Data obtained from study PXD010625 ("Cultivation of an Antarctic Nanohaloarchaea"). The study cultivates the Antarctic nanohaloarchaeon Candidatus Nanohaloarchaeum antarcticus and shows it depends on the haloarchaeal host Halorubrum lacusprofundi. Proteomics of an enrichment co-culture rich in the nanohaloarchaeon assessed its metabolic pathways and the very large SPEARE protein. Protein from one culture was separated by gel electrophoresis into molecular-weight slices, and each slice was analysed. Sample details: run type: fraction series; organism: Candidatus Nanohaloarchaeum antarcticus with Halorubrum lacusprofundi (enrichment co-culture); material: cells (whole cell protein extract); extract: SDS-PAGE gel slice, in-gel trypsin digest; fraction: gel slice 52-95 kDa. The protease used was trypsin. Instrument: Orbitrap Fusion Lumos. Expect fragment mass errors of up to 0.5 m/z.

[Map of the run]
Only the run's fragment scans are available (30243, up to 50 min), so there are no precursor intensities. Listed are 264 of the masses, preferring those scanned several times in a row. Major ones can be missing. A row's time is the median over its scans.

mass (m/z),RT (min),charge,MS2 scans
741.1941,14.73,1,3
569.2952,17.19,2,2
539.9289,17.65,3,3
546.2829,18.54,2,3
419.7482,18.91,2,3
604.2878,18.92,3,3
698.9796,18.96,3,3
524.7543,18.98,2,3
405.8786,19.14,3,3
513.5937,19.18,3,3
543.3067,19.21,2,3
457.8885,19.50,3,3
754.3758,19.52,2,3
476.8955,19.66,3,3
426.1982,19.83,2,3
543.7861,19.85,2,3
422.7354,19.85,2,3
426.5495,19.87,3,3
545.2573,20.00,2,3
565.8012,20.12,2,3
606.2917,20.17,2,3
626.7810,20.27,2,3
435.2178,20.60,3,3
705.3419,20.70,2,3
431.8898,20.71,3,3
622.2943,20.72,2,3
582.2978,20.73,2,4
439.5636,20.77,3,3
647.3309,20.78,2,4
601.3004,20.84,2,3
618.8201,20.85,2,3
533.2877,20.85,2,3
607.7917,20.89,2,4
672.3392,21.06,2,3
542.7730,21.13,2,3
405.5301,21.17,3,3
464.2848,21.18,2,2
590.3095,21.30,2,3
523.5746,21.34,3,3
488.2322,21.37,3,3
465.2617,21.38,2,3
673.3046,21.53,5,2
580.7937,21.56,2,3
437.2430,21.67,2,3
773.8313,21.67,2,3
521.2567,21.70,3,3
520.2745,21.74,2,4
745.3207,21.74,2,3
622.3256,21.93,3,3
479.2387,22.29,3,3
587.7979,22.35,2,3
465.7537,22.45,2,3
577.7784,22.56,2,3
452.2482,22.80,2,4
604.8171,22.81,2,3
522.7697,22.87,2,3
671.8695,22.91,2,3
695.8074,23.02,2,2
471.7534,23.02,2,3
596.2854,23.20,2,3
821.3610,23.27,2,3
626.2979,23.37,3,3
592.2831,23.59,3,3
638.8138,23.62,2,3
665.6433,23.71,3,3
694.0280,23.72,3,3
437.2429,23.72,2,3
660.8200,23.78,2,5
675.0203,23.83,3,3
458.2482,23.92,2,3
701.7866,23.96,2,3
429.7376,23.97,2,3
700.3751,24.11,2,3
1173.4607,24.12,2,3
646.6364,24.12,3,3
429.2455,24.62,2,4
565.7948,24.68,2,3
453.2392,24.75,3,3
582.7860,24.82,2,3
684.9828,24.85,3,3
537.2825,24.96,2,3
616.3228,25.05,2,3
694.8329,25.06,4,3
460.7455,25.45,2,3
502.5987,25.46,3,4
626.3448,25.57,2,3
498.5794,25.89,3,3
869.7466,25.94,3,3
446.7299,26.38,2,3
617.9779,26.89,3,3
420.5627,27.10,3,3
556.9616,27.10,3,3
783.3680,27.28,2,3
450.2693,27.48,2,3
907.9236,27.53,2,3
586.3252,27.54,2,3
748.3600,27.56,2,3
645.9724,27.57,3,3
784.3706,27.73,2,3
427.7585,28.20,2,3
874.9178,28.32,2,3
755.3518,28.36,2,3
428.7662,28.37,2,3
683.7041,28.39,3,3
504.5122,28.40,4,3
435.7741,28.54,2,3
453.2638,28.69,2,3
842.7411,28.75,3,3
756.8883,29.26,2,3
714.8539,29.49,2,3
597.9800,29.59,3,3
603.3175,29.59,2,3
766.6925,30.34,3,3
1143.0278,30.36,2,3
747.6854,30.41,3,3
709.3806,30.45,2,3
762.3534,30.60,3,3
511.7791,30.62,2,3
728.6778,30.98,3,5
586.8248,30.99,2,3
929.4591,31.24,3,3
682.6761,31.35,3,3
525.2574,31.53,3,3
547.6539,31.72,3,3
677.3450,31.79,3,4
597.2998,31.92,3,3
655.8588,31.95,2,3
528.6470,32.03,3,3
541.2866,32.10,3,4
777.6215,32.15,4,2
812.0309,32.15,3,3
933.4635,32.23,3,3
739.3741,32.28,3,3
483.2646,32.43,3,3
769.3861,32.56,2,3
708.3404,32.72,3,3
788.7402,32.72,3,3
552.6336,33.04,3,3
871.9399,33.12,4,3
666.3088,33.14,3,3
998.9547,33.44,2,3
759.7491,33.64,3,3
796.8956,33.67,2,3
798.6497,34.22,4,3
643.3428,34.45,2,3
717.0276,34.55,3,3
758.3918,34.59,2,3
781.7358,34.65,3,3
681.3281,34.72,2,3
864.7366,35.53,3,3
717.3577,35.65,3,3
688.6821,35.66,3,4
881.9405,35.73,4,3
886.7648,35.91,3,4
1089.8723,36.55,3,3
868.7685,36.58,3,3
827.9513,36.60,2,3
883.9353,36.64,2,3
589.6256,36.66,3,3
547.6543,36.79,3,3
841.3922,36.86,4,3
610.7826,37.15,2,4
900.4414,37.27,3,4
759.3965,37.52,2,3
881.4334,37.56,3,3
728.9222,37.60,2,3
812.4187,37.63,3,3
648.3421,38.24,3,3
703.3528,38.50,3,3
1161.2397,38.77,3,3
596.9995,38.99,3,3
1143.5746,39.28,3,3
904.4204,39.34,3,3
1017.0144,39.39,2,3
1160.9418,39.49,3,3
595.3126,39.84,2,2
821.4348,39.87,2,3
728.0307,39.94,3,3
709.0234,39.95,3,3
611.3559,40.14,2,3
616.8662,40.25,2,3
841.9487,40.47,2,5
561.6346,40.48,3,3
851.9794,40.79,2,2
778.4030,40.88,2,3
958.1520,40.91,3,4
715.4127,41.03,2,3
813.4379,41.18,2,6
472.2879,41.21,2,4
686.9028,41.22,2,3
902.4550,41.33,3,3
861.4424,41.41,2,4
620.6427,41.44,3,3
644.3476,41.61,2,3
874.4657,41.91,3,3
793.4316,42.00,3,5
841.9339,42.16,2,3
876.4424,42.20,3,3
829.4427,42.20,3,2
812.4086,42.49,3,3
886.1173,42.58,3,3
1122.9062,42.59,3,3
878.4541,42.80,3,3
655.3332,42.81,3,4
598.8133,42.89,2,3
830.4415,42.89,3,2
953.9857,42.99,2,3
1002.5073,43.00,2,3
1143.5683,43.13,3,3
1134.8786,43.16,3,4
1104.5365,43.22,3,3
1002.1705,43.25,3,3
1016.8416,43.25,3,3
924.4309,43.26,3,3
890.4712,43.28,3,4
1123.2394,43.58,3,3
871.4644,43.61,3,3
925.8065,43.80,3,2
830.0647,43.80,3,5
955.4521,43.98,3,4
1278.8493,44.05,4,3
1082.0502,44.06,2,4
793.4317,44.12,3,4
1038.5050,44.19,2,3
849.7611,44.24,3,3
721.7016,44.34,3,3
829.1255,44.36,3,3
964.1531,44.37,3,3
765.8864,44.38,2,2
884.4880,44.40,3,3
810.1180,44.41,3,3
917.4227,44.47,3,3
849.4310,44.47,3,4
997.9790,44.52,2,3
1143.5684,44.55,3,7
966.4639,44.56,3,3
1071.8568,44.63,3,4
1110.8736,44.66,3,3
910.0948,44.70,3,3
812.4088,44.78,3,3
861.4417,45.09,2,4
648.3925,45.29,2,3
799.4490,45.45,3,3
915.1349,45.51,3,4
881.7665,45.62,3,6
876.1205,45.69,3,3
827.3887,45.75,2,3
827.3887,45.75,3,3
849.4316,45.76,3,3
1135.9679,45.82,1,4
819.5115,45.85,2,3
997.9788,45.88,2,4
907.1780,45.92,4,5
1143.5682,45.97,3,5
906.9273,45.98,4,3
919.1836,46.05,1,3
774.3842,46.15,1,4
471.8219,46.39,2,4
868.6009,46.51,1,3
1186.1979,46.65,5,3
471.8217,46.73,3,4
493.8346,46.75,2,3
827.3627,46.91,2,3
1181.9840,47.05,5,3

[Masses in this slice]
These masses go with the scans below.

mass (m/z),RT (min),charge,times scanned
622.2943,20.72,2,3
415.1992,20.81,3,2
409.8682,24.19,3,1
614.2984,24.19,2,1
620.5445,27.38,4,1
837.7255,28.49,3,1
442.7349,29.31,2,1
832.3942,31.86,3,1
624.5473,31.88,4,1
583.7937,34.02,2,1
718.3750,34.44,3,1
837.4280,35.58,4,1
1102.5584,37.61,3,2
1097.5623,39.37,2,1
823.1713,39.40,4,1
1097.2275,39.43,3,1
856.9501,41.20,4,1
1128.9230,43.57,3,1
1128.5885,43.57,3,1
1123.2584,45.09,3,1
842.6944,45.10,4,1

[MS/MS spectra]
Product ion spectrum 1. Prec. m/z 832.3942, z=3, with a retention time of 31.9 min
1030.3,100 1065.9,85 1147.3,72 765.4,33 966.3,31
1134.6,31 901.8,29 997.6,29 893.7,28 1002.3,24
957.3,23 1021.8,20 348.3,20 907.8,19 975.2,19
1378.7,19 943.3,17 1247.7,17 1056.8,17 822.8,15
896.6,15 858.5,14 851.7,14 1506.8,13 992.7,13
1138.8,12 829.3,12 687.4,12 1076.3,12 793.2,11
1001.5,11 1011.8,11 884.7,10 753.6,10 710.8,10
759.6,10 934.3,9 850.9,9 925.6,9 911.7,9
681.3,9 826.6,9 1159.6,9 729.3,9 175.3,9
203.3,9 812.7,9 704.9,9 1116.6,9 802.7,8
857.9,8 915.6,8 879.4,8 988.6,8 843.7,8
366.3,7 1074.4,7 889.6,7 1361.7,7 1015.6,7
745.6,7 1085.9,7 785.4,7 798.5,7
Sequence: TTYAGAETGHQMLHTMYEQVVK
Est. probability: 99%
Ions assigned:
- 366.3: b3+
- 687.4: y18+++
- 710.8: y19+++
- 765.4: y6+
- 822.8: y13++
- 826.6: parent-H2O+++
- 850.9: y14++
- 896.6: y7+
- 901.8: y15++
- 966.3: y16++
- 992.7: y17-H2O++
- 997.6: y8+
- 1001.5: y17++
- 1030.3: y18++
- 1056.8: y19-H2O++
- 1065.9: y19++
- 1076.3: b19++
- 1116.6: y9-H2O+ or b20-H2O++
- 1134.6: y9+
- 1147.3: y20++
- 1247.7: y10+
- 1361.7: b13+
- 1378.7: y11+
- 1506.8: y12+

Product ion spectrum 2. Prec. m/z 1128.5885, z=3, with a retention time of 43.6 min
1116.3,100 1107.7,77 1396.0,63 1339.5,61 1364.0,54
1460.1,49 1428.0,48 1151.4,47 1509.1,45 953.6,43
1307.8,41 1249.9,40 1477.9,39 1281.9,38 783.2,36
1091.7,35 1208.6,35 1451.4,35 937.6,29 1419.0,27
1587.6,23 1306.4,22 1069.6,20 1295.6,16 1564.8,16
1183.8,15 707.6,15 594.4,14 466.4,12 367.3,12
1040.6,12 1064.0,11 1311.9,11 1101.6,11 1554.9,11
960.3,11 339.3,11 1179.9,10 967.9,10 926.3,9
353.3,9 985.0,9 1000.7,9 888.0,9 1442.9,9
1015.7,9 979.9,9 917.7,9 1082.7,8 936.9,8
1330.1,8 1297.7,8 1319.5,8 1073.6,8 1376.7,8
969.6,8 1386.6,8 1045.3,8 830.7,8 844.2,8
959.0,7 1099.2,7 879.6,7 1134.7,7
Sequence: LPGVVQLDM[Oxidation]LAPLDLLDERGLGDATREQYGL
Est. probability: 90%
Ions assigned:
- 339.3: a4+
- 367.3: b4+
- 466.4: b5+
- 594.4: b6+
- 707.6: b7+
- 783.2: y14++
- 844.2: b16-H2O++
- 926.3: b26+++
- 937.6: y8+
- 953.6: y17++
- 969.6: b9+
- 1082.7: b10+
- 1116.3: y20++
- 1151.4: y21++
- 1208.6: y22++
- 1281.9: y23++
- 1339.5: y24++
- 1364.0: b13+
- 1396.0: y25++
- 1460.1: y26++
- 1509.1: y27++
- 1564.8: y14+
- 1587.6: y29++

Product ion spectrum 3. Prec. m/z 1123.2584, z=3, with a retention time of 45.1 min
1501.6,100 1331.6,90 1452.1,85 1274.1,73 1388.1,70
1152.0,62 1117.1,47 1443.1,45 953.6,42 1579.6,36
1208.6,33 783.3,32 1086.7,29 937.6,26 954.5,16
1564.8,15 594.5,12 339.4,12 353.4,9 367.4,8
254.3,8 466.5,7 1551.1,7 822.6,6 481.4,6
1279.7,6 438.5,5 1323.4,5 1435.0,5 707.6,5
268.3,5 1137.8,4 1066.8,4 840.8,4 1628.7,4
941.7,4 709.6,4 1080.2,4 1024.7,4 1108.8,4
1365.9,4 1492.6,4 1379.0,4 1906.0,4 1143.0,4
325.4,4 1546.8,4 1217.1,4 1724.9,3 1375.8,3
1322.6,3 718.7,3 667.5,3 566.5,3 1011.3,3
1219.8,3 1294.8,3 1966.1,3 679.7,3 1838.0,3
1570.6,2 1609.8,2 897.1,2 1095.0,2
Relative to scan 2, the neutral mass is about 15.99 Da lighter. The peaks in common include that scan's b4+, b5+, b6+, b7+, y8+, y14+, y14++ and y22++. Shifted by that mass, divided by the ion's charge: scan 2's b10+ to 1066.8, y23++ to 1274.1, y24++ to 1331.6, y25++ to 1388.1, y26++ to 1452.1.
Sequence: LPGVVQLDMLAPLDLLDERGLGDATREQYGL
Est. probability: 98%
Ions assigned:
- 268.3: b3+
- 339.4: a4+
- 367.4: b4+
- 438.5: a5+
- 466.5: b5+
- 566.5: a6+
- 594.5: b6+
- 679.7: a7+
- 707.6: b7+
- 718.7: y13++
- 783.3: y14++
- 822.6: b8+
- 840.8: y15++
- 897.1: y16++
- 937.6: y8+
- 953.6: b9+ or y17++
- 1011.3: y18++
- 1066.8: b10+
- 1117.1: parent-H2O+++
- 1137.8: b11+
- 1152.0: y21++
- 1208.6: y22++
- 1274.1: y23++
- 1279.7: y12+
- 1331.6: y24++
- 1379.0: y25-H2O++
- 1388.1: y25++
- 1435.0: a14+
- 1443.1: y26-H2O++
- 1452.1: y26++
- 1492.6: y27-H2O++
- 1501.6: y27++
- 1546.8: y14-H2O+
- 1551.1: y28++
- 1564.8: y14+
- 1579.6: y29++
- 1906.0: y17+

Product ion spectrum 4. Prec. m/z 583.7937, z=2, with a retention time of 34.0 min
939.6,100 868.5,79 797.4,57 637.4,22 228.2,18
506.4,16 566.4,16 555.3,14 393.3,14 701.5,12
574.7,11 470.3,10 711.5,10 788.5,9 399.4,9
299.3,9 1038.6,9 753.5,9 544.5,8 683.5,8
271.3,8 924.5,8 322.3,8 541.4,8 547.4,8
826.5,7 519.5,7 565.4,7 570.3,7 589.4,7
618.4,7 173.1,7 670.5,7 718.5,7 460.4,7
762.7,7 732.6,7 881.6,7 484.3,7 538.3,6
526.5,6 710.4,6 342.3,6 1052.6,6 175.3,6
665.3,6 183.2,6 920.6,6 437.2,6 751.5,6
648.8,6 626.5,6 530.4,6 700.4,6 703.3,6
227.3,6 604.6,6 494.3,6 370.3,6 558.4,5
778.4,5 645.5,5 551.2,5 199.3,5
Sequence: GAVAAC[Carbamidomethyl]MLAFR
Est. probability: 99%
Ions assigned:
- 175.3: y1+
- 228.2: b3+
- 271.3: a4+
- 299.3: b4+
- 322.3: y2+
- 342.3: a5+
- 370.3: b5+
- 393.3: y3+
- 399.4: y6++
- 470.3: y8++
- 506.4: y4+
- 530.4: b6+
- 555.3: y10++
- 574.7: parent-H2O++
- 637.4: y5+
- 797.4: y6+
- 868.5: y7+
- 939.6: y8+
- 1038.6: y9+

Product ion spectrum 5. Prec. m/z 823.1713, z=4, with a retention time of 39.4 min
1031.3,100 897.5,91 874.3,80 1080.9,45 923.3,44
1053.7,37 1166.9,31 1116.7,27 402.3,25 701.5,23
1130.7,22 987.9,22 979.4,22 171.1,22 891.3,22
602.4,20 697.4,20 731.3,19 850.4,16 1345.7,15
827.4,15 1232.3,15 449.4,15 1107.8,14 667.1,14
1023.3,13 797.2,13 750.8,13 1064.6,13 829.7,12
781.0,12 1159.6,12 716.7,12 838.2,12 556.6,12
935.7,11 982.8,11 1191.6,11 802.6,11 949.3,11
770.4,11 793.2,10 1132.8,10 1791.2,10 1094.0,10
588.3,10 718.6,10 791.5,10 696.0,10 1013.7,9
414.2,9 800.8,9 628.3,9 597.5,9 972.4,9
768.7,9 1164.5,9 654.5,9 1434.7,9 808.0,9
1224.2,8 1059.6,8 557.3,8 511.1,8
Sequence: VVSGAGMPQMTAVSQVADVAAEHGVPVIADGGIR
Est. probability: 99%
Ions assigned:
- 171.1: a2+
- 402.3: y4+
- 414.2: b5+
- 449.4: y9++
- 588.3: y6+
- 602.4: b7+
- 696.0: y14++
- 701.5: y7+
- 781.0: y16++
- 808.0: b17++
- 827.4: b9+
- 829.7: y17-H2O++
- 874.3: y18++
- 897.5: y9+
- 923.3: y19++
- 987.9: y20++
- 1031.3: y21++
- 1053.7: y11+
- 1059.6: b11+
- 1064.6: y33+++
- 1080.9: y22++
- 1130.7: b12+
- 1166.9: y24++
- 1232.3: y25++

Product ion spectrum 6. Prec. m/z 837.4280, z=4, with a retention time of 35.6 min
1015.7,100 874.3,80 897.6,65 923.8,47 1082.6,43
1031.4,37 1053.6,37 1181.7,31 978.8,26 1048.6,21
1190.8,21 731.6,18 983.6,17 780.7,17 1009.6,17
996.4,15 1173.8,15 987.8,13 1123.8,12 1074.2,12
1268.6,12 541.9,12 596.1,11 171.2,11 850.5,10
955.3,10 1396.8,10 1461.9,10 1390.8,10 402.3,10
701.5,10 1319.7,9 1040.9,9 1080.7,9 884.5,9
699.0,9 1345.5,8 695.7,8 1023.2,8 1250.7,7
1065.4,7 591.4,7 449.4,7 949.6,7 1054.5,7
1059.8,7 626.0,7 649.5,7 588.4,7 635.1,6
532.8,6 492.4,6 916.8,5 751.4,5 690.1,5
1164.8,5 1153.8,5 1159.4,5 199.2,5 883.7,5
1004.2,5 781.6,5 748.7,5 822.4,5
Sequence: VVSGAGM[Carbamidomethyl]PQMTAVSQVADVAAEHGVPVIADGGIR
Est. probability: 45%
Alternatives: VVSGAGMPQM[Carbamidomethyl]TAVSQVADVAAEHGVPVIADGGIR [15%]; [Carbamidomethyl]-VVSGAGMPQMTAVSQVADVAAEHGVPVIADGGIR [10%]
Ions assigned under the best match:
- 171.2: a2+
- 199.2: b2+
- 402.3: y4+
- 449.4: y9++
- 588.4: y6+
- 596.1: y12++
- 701.5: y7+
- 731.6: y15++
- 874.3: y18++
- 884.5: b9+
- 897.6: y9+
- 923.8: y19++
- 987.8: y20++
- 996.4: y10+ or y30-H2O+++
- 1015.7: b10+
- 1031.4: y21++
- 1053.6: y11+
- 1054.5: y11+ isotope
- 1080.7: y22++
- 1173.8: y12-NH3+
- 1190.8: y12+
- 1268.6: b13-H2O+
- 1319.7: y13+
- 1390.8: y14+
- 1461.9: y15+

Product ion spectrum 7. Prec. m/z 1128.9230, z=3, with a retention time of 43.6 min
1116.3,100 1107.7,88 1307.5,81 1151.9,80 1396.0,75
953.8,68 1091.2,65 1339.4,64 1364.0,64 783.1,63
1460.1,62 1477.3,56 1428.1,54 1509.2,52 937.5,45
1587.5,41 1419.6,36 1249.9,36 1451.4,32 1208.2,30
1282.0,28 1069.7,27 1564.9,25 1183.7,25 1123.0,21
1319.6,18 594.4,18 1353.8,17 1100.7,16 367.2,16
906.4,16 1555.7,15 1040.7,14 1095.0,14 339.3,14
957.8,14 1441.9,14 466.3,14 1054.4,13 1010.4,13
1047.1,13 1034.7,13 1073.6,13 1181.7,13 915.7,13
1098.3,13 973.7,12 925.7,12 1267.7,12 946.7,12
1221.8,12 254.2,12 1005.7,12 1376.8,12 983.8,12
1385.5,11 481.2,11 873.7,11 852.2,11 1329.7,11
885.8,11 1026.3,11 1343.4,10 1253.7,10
Sequence: LPGVVQLDM[Oxidation]LAPLDLLDERGLGDATREQYGL isolated at M+1
Est. probability: 90%
Ions assigned:
- 339.3: a4+
- 367.2: b4+
- 466.3: b5+
- 594.4: b6+
- 783.1: y14++
- 937.5: y8+
- 953.8: y17++
- 973.7: y26+++
- 1091.2: y30+++
- 1116.3: y20++
- 1123.0: parent-H2O+++
- 1151.9: y21++
- 1208.2: y22++
- 1282.0: y23++
- 1339.4: y24++
- 1364.0: b13+
- 1396.0: y25++
- 1460.1: y26++
- 1509.2: y27++
- 1564.9: y14+
- 1587.5: y29++

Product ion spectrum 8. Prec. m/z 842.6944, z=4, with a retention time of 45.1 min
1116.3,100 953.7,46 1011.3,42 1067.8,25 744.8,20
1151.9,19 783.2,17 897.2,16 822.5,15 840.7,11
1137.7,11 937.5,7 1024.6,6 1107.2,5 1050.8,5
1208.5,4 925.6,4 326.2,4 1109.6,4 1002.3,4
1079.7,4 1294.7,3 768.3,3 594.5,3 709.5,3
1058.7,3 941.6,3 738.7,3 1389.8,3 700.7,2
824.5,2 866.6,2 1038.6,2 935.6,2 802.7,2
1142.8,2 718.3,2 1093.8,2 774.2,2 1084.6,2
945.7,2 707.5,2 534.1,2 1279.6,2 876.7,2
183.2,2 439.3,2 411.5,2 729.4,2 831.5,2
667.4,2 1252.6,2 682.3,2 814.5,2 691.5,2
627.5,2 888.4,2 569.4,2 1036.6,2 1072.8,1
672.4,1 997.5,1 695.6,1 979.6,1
Same neutral mass as scan 3, at another charge and at about the same time. Recurring here: that scan's y12+, y13++, y14++, y15++, y16++, y18++, y21++ and y22++.
Sequence: LPGVVQLDMLAPLDLLDERGLGDATREQYGL
Est. probability: 99%
Ions assigned:
- 594.5: b6+
- 707.5: b7+
- 718.3: y13++
- 744.8: y20+++
- 783.2: y14++
- 822.5: b8+
- 840.7: y15++
- 866.6: y7+
- 897.2: y16++
- 935.6: b9-H2O+
- 937.5: y8+
- 953.7: y17++ or b9+
- 1011.3: y18++
- 1038.6: a10+
- 1058.7: y19-H2O++
- 1067.8: y19++
- 1107.2: y20-H2O++
- 1109.6: y10+
- 1116.3: y20++
- 1137.7: b11+
- 1142.8: y21-H2O++
- 1151.9: y21++
- 1208.5: y22++
- 1279.6: y12+

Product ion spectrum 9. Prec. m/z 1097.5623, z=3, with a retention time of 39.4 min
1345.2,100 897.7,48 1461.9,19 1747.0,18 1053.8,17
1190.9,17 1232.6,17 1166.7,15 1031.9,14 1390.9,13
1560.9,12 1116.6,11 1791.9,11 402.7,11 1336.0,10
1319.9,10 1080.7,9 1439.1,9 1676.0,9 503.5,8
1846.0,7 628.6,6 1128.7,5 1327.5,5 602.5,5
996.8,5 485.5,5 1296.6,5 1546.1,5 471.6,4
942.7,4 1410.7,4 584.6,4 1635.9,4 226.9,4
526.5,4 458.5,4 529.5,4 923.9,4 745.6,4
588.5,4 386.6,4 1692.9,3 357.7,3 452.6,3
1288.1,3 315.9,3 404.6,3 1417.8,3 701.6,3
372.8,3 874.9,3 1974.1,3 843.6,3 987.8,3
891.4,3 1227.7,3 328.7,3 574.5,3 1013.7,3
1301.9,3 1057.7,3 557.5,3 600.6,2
Sequence: VVSGAGMPQMTAVSQVADVAAEHGVPVIADGGIR isolated at M+1
Est. probability: 90%
Alternatives: VVSGAGMPQMTAVSQ[Deamidated]VADVAAEHGVPVIADGGIR [10%]
Ions assigned under the best match:
- 588.5: y6+
- 602.5: b7+
- 701.6: y7+
- 897.7: y9+
- 923.9: y19++
- 987.8: y20++
- 996.8: y10+
- 1053.8: y11+
- 1080.7: y22++
- 1166.7: y24++
- 1190.9: y12+
- 1232.6: y25++
- 1301.9: y13-H2O+
- 1319.9: y13+
- 1336.0: y27-H2O++
- 1345.2: y27++
- 1390.9: y14+
- 1439.1: y29++
- 1461.9: y15+
- 1560.9: y16+
- 1676.0: y17+
- 1747.0: y18+
- 1846.0: y19+
- 1974.1: y20+

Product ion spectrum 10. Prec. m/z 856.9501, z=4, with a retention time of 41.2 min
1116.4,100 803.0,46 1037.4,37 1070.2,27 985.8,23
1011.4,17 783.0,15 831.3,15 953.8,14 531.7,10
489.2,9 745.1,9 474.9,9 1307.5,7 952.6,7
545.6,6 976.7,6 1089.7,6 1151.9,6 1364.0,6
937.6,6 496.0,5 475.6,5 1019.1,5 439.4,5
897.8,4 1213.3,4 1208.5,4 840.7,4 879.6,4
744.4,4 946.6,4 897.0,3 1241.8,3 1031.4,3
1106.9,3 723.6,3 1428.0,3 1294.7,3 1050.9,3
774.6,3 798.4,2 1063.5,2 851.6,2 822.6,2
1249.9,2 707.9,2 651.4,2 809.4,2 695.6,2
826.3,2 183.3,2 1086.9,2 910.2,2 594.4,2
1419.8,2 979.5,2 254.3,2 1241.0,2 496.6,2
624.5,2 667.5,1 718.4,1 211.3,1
Sequence: no reliable match

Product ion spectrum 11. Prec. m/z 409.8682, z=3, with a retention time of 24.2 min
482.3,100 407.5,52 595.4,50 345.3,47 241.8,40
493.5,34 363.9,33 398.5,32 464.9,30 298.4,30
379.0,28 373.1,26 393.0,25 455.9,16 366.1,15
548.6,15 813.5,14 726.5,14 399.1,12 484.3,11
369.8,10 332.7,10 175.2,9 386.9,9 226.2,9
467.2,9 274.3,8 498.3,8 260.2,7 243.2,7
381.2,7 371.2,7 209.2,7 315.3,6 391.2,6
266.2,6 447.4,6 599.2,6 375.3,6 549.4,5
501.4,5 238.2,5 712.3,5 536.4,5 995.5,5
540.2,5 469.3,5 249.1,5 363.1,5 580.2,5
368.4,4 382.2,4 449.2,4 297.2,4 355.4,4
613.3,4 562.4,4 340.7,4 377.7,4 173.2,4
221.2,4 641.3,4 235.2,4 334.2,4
Sequence: NQGDSMIHAVR
Est. probability: 99%
Ions assigned:
- 173.2: y3++
- 175.2: y1+
- 226.2: b2-NH3+
- 241.8: y4++
- 243.2: b2+
- 274.3: y2+
- 298.4: y5++
- 345.3: y3+
- 363.9: y6++
- 398.5: y7-H2O++
- 407.5: y7++
- 455.9: y8-H2O++
- 464.9: y8++
- 482.3: y4+
- 493.5: y9++
- 595.4: y5+
- 726.5: y6+
- 813.5: y7+

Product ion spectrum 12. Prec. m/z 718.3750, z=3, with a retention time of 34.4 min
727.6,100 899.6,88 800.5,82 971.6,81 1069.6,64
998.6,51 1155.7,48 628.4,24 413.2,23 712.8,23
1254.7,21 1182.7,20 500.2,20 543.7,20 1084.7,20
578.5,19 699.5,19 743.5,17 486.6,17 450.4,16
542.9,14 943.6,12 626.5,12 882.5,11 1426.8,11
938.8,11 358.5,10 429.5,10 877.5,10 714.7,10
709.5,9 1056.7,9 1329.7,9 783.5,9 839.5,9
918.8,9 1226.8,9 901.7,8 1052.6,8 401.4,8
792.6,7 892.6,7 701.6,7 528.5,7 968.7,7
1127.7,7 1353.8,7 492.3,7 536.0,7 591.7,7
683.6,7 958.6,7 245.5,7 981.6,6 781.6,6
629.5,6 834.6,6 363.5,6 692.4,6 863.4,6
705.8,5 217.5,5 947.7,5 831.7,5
Sequence: RLDDAGVPFLAVVGNHESTR
Est. probability: 99%
Ions assigned:
- 450.4: y8++
- 486.6: b9++
- 492.3: y4+
- 500.2: b4+ or y9++
- 528.5: y15+++
- 542.9: b10++
- 578.5: b11++
- 628.4: b6+
- 709.5: b7-H2O+
- 712.8: parent-H2O+++
- 727.6: b7+
- 743.5: y6+
- 800.5: y7+
- 831.7: b16++
- 882.5: y8-NH3+
- 899.6: y8+
- 943.6: a9+
- 971.6: b9+
- 998.6: y9+
- 1052.6: y10-NH3+
- 1069.6: y10+
- 1084.7: b10+
- 1155.7: b11+
- 1182.7: y11+
- 1254.7: b12+
- 1329.7: y12+
- 1353.8: b13+
- 1426.8: y13+

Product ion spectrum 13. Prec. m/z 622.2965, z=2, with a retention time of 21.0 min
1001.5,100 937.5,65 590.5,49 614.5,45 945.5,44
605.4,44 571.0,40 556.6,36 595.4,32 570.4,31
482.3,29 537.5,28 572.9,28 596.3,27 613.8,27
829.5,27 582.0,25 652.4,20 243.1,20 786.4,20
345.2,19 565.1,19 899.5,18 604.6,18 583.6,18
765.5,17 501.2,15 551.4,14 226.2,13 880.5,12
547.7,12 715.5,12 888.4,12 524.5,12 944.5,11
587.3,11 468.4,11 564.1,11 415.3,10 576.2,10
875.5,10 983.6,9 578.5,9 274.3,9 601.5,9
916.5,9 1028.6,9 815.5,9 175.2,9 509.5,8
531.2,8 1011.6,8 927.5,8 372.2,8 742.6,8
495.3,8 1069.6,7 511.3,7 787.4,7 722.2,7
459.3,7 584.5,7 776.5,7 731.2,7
Compared with scan 11, this peptide measures about 16.00 Da heavier. The peaks in common include that scan's b2+, y1+, y2+, y3+, y4+ and y5+. Moved by the same mass, divided by the ion's charge: that scan's y6+ to 742.6, y7+ to 829.5, y9++ to 501.2.
Sequence: NQGDSM[Oxidation]IHAVR
Est. probability: 99%
Ions assigned:
- 175.2: y1+
- 226.2: b2-NH3+
- 243.1: b2+
- 274.3: y2+
- 345.2: y3+
- 415.3: b4+ or y7++
- 482.3: y4+
- 501.2: y9++
- 595.4: y5+
- 742.6: y6+
- 829.5: y7+
- 899.5: b8+
- 927.5: y8-NH3+
- 944.5: y8+
- 1001.5: y9+
- 1069.6: b10+

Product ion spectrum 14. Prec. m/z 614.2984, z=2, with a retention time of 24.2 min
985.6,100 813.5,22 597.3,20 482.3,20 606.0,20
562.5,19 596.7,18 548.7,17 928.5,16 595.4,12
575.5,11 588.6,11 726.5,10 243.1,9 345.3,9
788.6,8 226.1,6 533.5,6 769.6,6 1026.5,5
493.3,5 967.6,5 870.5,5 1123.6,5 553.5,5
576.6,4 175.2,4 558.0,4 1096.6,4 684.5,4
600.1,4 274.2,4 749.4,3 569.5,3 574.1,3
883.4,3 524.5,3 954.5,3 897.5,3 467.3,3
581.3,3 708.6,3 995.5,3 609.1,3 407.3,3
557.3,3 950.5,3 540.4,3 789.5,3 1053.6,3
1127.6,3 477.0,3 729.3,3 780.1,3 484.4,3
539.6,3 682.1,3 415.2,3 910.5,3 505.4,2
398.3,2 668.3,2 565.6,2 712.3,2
Same neutral mass as scan 11, at another charge and at about the same time. The peaks in common include scan 11's y2+, y3+, y4+, y5+, y6+, y7+, y7++ and y9++.
Sequence: NQGDSMIHAVR
Est. probability: 99%
Ions assigned:
- 175.2: y1+
- 226.1: b2-NH3+
- 243.1: b2+
- 274.2: y2+
- 345.3: y3+
- 407.3: y7++
- 415.2: b4+
- 482.3: y4+
- 493.3: y9++
- 557.3: y10++
- 595.4: y5+
- 726.5: y6+
- 729.3: b7-NH3+
- 813.5: y7+
- 883.4: b8+
- 910.5: y8-H2O+
- 928.5: y8+
- 954.5: b9+
- 967.6: y9-H2O+
- 985.6: y9+
- 1053.6: b10+
- 1096.6: y10-NH3+

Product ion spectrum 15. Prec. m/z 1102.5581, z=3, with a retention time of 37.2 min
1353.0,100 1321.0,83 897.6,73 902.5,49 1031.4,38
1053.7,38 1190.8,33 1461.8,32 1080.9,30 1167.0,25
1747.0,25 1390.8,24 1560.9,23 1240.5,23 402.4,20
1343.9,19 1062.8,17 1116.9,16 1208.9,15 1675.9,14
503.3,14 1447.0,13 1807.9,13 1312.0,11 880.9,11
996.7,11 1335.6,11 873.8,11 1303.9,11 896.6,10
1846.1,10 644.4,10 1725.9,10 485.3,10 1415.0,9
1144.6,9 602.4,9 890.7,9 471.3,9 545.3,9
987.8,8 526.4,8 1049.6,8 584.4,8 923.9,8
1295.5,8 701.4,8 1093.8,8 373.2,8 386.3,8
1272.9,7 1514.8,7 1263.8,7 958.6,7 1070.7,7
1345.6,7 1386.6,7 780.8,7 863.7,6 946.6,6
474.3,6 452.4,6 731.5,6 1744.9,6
Against scan 5, the neutral mass is about 16.00 Da heavier. Shared peaks include that scan's y4+, y7+, y9+, y11+, y20++, y21++, y22++ and y24++. Shifted by that mass, divided by the ion's charge: scan 5's y25++ to 1240.5.
Sequence: VVSGAGMPQM[Oxidation]TAVSQVADVAAEHGVPVIADGGIR
Est. probability: 99%
Ions assigned:
- 386.3: a5+
- 402.4: y4+
- 471.3: b6+
- 584.4: b7-H2O+
- 602.4: b7+
- 701.4: y7+
- 731.5: y15++
- 873.8: b18++ or y18++
- 897.6: y9+
- 902.5: y27+++
- 923.9: y19++
- 946.6: a10+
- 958.6: b20++
- 987.8: y20++
- 996.7: y10+
- 1031.4: y21++
- 1049.6: b22-H2O++
- 1053.7: y11+
- 1080.9: y22++
- 1167.0: y24++
- 1190.8: y12+
- 1240.5: y25++
- 1343.9: y27-H2O++
- 1353.0: y27++
- 1390.8: y14+
- 1447.0: y29++
- 1461.8: y15+
- 1560.9: y16+
- 1675.9: y17+
- 1747.0: y18+
- 1846.1: y19+

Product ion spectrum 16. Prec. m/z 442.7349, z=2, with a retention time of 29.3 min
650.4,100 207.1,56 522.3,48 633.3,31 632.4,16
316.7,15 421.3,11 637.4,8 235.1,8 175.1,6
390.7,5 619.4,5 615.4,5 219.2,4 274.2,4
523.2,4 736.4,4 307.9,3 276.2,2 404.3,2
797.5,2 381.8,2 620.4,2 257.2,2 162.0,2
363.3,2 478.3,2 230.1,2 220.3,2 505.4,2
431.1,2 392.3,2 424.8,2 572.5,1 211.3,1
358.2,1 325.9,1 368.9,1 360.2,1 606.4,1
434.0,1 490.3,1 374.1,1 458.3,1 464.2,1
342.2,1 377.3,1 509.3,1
Sequence: SFQTFVR
Est. probability: 95%
Ions assigned:
- 175.1: y1+
- 207.1: a2+
- 235.1: b2+
- 257.2: y2-NH3+
- 274.2: y2+
- 316.7: y5-H2O++
- 404.3: y3-NH3+
- 421.3: y3+
- 522.3: y4+
- 523.2: y4+ isotope
- 632.4: y5-H2O+
- 633.3: y5-NH3+
- 650.4: y5+
- 797.5: y6+

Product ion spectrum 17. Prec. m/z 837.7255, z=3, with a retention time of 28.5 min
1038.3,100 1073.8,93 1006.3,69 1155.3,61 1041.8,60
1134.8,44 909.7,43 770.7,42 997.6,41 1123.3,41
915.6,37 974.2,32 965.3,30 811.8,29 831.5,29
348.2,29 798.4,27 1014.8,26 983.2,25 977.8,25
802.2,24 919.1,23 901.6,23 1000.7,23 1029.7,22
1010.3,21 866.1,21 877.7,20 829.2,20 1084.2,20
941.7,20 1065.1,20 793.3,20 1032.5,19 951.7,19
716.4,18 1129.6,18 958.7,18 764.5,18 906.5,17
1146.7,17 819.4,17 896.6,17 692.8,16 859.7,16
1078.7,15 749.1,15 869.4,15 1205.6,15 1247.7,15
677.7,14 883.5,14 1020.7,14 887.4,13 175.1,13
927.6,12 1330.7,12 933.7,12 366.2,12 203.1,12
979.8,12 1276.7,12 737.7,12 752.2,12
Against scan 1, the neutral mass is about 15.99 Da heavier. The peaks in common include scan 1's b3+, y7+, y8+, y9+ and y10+. Moved by the same mass, divided by the ion's charge: scan 1's b19++ to 1084.2, y15++ to 909.7, y16++ to 974.2, y18++ to 1038.3, y19++ to 1073.8.
Sequence: TTYAGAETGHQM[Oxidation]LHTMYEQVVK
Est. probability: 99%
Ions assigned:
- 175.1: a2+
- 203.1: b2+
- 348.2: b3-H2O+
- 366.2: b3+
- 770.7: y20+++
- 896.6: y7+
- 909.7: y15++
- 974.2: y16++
- 997.6: y8+
- 1038.3: y18++
- 1073.8: y19++
- 1084.2: b19++
- 1134.8: y9+
- 1155.3: y20++
- 1205.6: y21++
- 1247.7: y10+

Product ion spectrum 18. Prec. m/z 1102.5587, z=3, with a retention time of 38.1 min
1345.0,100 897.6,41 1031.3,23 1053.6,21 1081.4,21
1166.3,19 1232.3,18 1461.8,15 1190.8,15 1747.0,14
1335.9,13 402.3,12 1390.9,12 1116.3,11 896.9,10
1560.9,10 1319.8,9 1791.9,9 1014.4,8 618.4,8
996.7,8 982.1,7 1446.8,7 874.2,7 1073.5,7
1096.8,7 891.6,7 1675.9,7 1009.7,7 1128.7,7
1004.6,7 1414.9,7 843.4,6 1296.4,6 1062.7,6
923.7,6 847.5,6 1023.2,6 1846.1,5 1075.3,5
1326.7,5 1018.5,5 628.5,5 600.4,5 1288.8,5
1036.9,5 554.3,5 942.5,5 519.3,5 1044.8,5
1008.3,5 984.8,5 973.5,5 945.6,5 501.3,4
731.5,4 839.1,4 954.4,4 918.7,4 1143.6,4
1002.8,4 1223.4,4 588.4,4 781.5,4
The same precursor as scan 15. A modification may sit on another residue here, which would move the fragments between the two sites. Recurring here: scan 15's y15++, y16+, y17+, y18+, y19+, y19++, y21++ and y29++.
Sequence: VVSGAGM[Oxidation]PQMTAVSQVADVAAEHGVPVIADGGIR
Est. probability: 99%
Ions assigned:
- 402.3: y4+
- 588.4: y6+
- 600.4: b7-H2O+
- 618.4: b7+
- 731.5: y15++
- 843.4: b9+
- 874.2: y18++
- 896.9: y27+++
- 897.6: y9+
- 923.7: y19++
- 996.7: y10+
- 1031.3: y21++
- 1053.6: y11+
- 1116.3: y23++
- 1128.7: b12-H2O+
- 1190.8: y12+
- 1232.3: y25++
- 1296.4: y26++
- 1319.8: y13+
- 1335.9: y27-H2O++
- 1345.0: y27++
- 1390.9: y14+
- 1446.8: y29++
- 1461.8: y15+
- 1560.9: y16+
- 1675.9: y17+
- 1747.0: y18+
- 1846.1: y19+

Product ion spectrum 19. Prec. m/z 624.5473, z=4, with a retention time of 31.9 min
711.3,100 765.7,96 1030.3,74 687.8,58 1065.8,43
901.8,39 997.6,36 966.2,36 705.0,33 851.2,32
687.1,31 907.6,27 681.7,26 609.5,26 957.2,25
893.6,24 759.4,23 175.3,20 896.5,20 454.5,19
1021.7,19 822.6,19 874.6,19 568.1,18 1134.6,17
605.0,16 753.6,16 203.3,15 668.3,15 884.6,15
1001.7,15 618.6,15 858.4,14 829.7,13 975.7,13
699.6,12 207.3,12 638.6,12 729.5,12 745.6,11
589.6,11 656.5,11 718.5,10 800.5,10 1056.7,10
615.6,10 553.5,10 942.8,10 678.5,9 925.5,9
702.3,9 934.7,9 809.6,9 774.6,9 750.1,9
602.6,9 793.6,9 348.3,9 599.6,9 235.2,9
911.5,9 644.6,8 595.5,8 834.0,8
Same neutral mass as scan 1, at another charge and at about the same time. Shared peaks include scan 1's y13++, y14++, y15++, y16++, y17++, y18++, y18+++ and y19++.
Sequence: TTYAGAETGHQMLHTMYEQVVK
Est. probability: 99%
Ions assigned:
- 203.3: b2+
- 644.6: y16+++
- 668.3: y17+++
- 687.1: y18+++
- 750.1: b14++
- 765.7: y6+
- 800.5: b15++
- 822.6: y13++
- 851.2: y14++
- 896.5: y7+
- 901.8: y15++
- 966.2: y16++
- 997.6: y8+
- 1001.7: y17++
- 1030.3: y18++
- 1065.8: y19++
- 1134.6: y9+

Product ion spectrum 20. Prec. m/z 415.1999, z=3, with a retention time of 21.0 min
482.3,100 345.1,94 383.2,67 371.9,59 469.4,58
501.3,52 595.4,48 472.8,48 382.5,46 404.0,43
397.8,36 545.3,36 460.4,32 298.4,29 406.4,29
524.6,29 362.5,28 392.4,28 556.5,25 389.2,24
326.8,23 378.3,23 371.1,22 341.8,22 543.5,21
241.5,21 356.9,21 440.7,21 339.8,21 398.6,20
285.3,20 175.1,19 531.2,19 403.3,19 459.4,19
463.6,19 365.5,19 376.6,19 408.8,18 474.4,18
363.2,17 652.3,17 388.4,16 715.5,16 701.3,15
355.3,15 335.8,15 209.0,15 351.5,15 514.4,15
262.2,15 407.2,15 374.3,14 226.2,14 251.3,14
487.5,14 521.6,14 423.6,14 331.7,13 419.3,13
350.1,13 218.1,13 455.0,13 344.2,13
The same neutral mass as scan 13, at another charge and at about the same time. The peaks in common include that scan's y1+, y3+, y4+, y5+ and y9++.
Sequence: NQGDSM[Oxidation]IHAVR
Est. probability: 99%
Ions assigned:
- 175.1: y1+
- 298.4: y5++
- 345.1: y3+
- 371.9: y6++
- 472.8: y8++
- 482.3: y4+
- 501.3: y9++
- 595.4: y5+

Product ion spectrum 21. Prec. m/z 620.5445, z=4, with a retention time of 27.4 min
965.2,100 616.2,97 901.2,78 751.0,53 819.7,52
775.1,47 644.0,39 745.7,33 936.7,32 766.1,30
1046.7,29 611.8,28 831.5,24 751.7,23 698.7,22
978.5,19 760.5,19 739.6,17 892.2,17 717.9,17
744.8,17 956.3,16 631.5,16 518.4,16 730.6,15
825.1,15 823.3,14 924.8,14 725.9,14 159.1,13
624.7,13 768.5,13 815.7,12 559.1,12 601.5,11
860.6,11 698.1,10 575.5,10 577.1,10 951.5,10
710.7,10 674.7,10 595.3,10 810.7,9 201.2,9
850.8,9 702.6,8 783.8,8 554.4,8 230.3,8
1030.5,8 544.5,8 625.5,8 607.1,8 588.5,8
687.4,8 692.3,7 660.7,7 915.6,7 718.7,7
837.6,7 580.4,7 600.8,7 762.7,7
Sequence: SAAGTYGAYFSRPGN[Deamidated]GIC[Carbamidomethyl]HQVHK
Est. probability: 70%
Ions assigned:
- 159.1: b2+
- 230.3: b3+
- 616.2: parent-H2O++++
- 624.7: y11++ or y16+++
- 644.0: y17+++
- 702.6: y12++
- 745.7: y13++
- 751.0: y20+++
- 751.7: b15++
- 819.7: y14++
- 901.2: y15++
- 936.7: y16++
- 965.2: y17++
- 978.5: y8+
- 1046.7: y18++

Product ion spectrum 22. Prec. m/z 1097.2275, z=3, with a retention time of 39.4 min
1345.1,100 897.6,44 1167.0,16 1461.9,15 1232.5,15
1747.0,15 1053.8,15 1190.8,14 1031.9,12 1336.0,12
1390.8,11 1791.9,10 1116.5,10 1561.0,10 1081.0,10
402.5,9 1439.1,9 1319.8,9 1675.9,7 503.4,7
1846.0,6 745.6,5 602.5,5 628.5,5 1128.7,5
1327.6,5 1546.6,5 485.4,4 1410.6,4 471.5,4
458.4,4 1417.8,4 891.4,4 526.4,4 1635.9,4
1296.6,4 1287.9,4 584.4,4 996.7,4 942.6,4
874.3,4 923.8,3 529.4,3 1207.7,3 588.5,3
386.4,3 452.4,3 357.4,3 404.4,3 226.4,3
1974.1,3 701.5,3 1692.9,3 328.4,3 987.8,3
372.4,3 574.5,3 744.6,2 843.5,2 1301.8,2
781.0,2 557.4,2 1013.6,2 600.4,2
The same neutral mass as scan 5, at another charge and at about the same time. The peaks in common include scan 5's y11+, y16++, y18++, y19++, y20++, y22++, y24++ and y25++.
Sequence: VVSGAGMPQMTAVSQVADVAAEHGVPVIADGGIR
Est. probability: 99%
Ions assigned:
- 386.4: a5+
- 402.5: y4+
- 471.5: b6+
- 574.5: a7+
- 584.4: b7-H2O+
- 588.5: y6+
- 602.5: b7+
- 701.5: y7+
- 781.0: y16++
- 874.3: y18++
- 897.6: y9+
- 923.8: y19++
- 987.8: y20++
- 996.7: y10+
- 1053.8: y11+
- 1081.0: y22++
- 1116.5: y23++
- 1167.0: y24++
- 1190.8: y12+
- 1232.5: y25++
- 1301.8: y13-H2O+
- 1319.8: y13+
- 1336.0: y27-H2O++
- 1345.1: y27++
- 1390.8: y14+
- 1410.6: y28++
- 1439.1: y29++
- 1461.9: y15+
- 1546.6: y32++
- 1561.0: y16+
- 1675.9: y17+
- 1747.0: y18+
- 1846.0: y19+
- 1974.1: y20+

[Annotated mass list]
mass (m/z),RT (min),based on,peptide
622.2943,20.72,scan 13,NQGDSM[Oxidation]IHAVR
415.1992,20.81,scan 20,NQGDSM[Oxidation]IHAVR
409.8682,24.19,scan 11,NQGDSMIHAVR
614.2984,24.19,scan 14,NQGDSMIHAVR
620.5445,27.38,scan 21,SAAGTYGAYFSRPGN[Deamidated]GIC[Carbamidomethyl]HQVHK (uncertain)
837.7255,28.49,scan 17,TTYAGAETGHQM[Oxidation]LHTMYEQVVK
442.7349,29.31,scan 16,SFQTFVR
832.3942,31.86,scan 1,TTYAGAETGHQMLHTMYEQVVK
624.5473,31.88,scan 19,TTYAGAETGHQMLHTMYEQVVK
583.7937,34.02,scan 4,GAVAAC[Carbamidomethyl]MLAFR
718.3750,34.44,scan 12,RLDDAGVPFLAVVGNHESTR
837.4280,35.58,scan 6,VVSGAGM[Carbamidomethyl]PQMTAVSQVADVAAEHGVPVIADGGIR (only a guess)
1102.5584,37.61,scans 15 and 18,VVSGAGM[Oxidation]PQMTAVSQVADVAAEHGVPVIADGGIR
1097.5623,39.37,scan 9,VVSGAGMPQMTAVSQVADVAAEHGVPVIADGGIR isolated at M+1
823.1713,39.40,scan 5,VVSGAGMPQMTAVSQVADVAAEHGVPVIADGGIR
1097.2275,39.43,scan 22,VVSGAGMPQMTAVSQVADVAAEHGVPVIADGGIR
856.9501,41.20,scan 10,unlabelled
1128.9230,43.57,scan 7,LPGVVQLDM[Oxidation]LAPLDLLDERGLGDATREQYGL isolated at M+1
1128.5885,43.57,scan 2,LPGVVQLDM[Oxidation]LAPLDLLDERGLGDATREQYGL
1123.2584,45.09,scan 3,LPGVVQLDMLAPLDLLDERGLGDATREQYGL
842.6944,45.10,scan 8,LPGVVQLDMLAPLDLLDERGLGDATREQYGL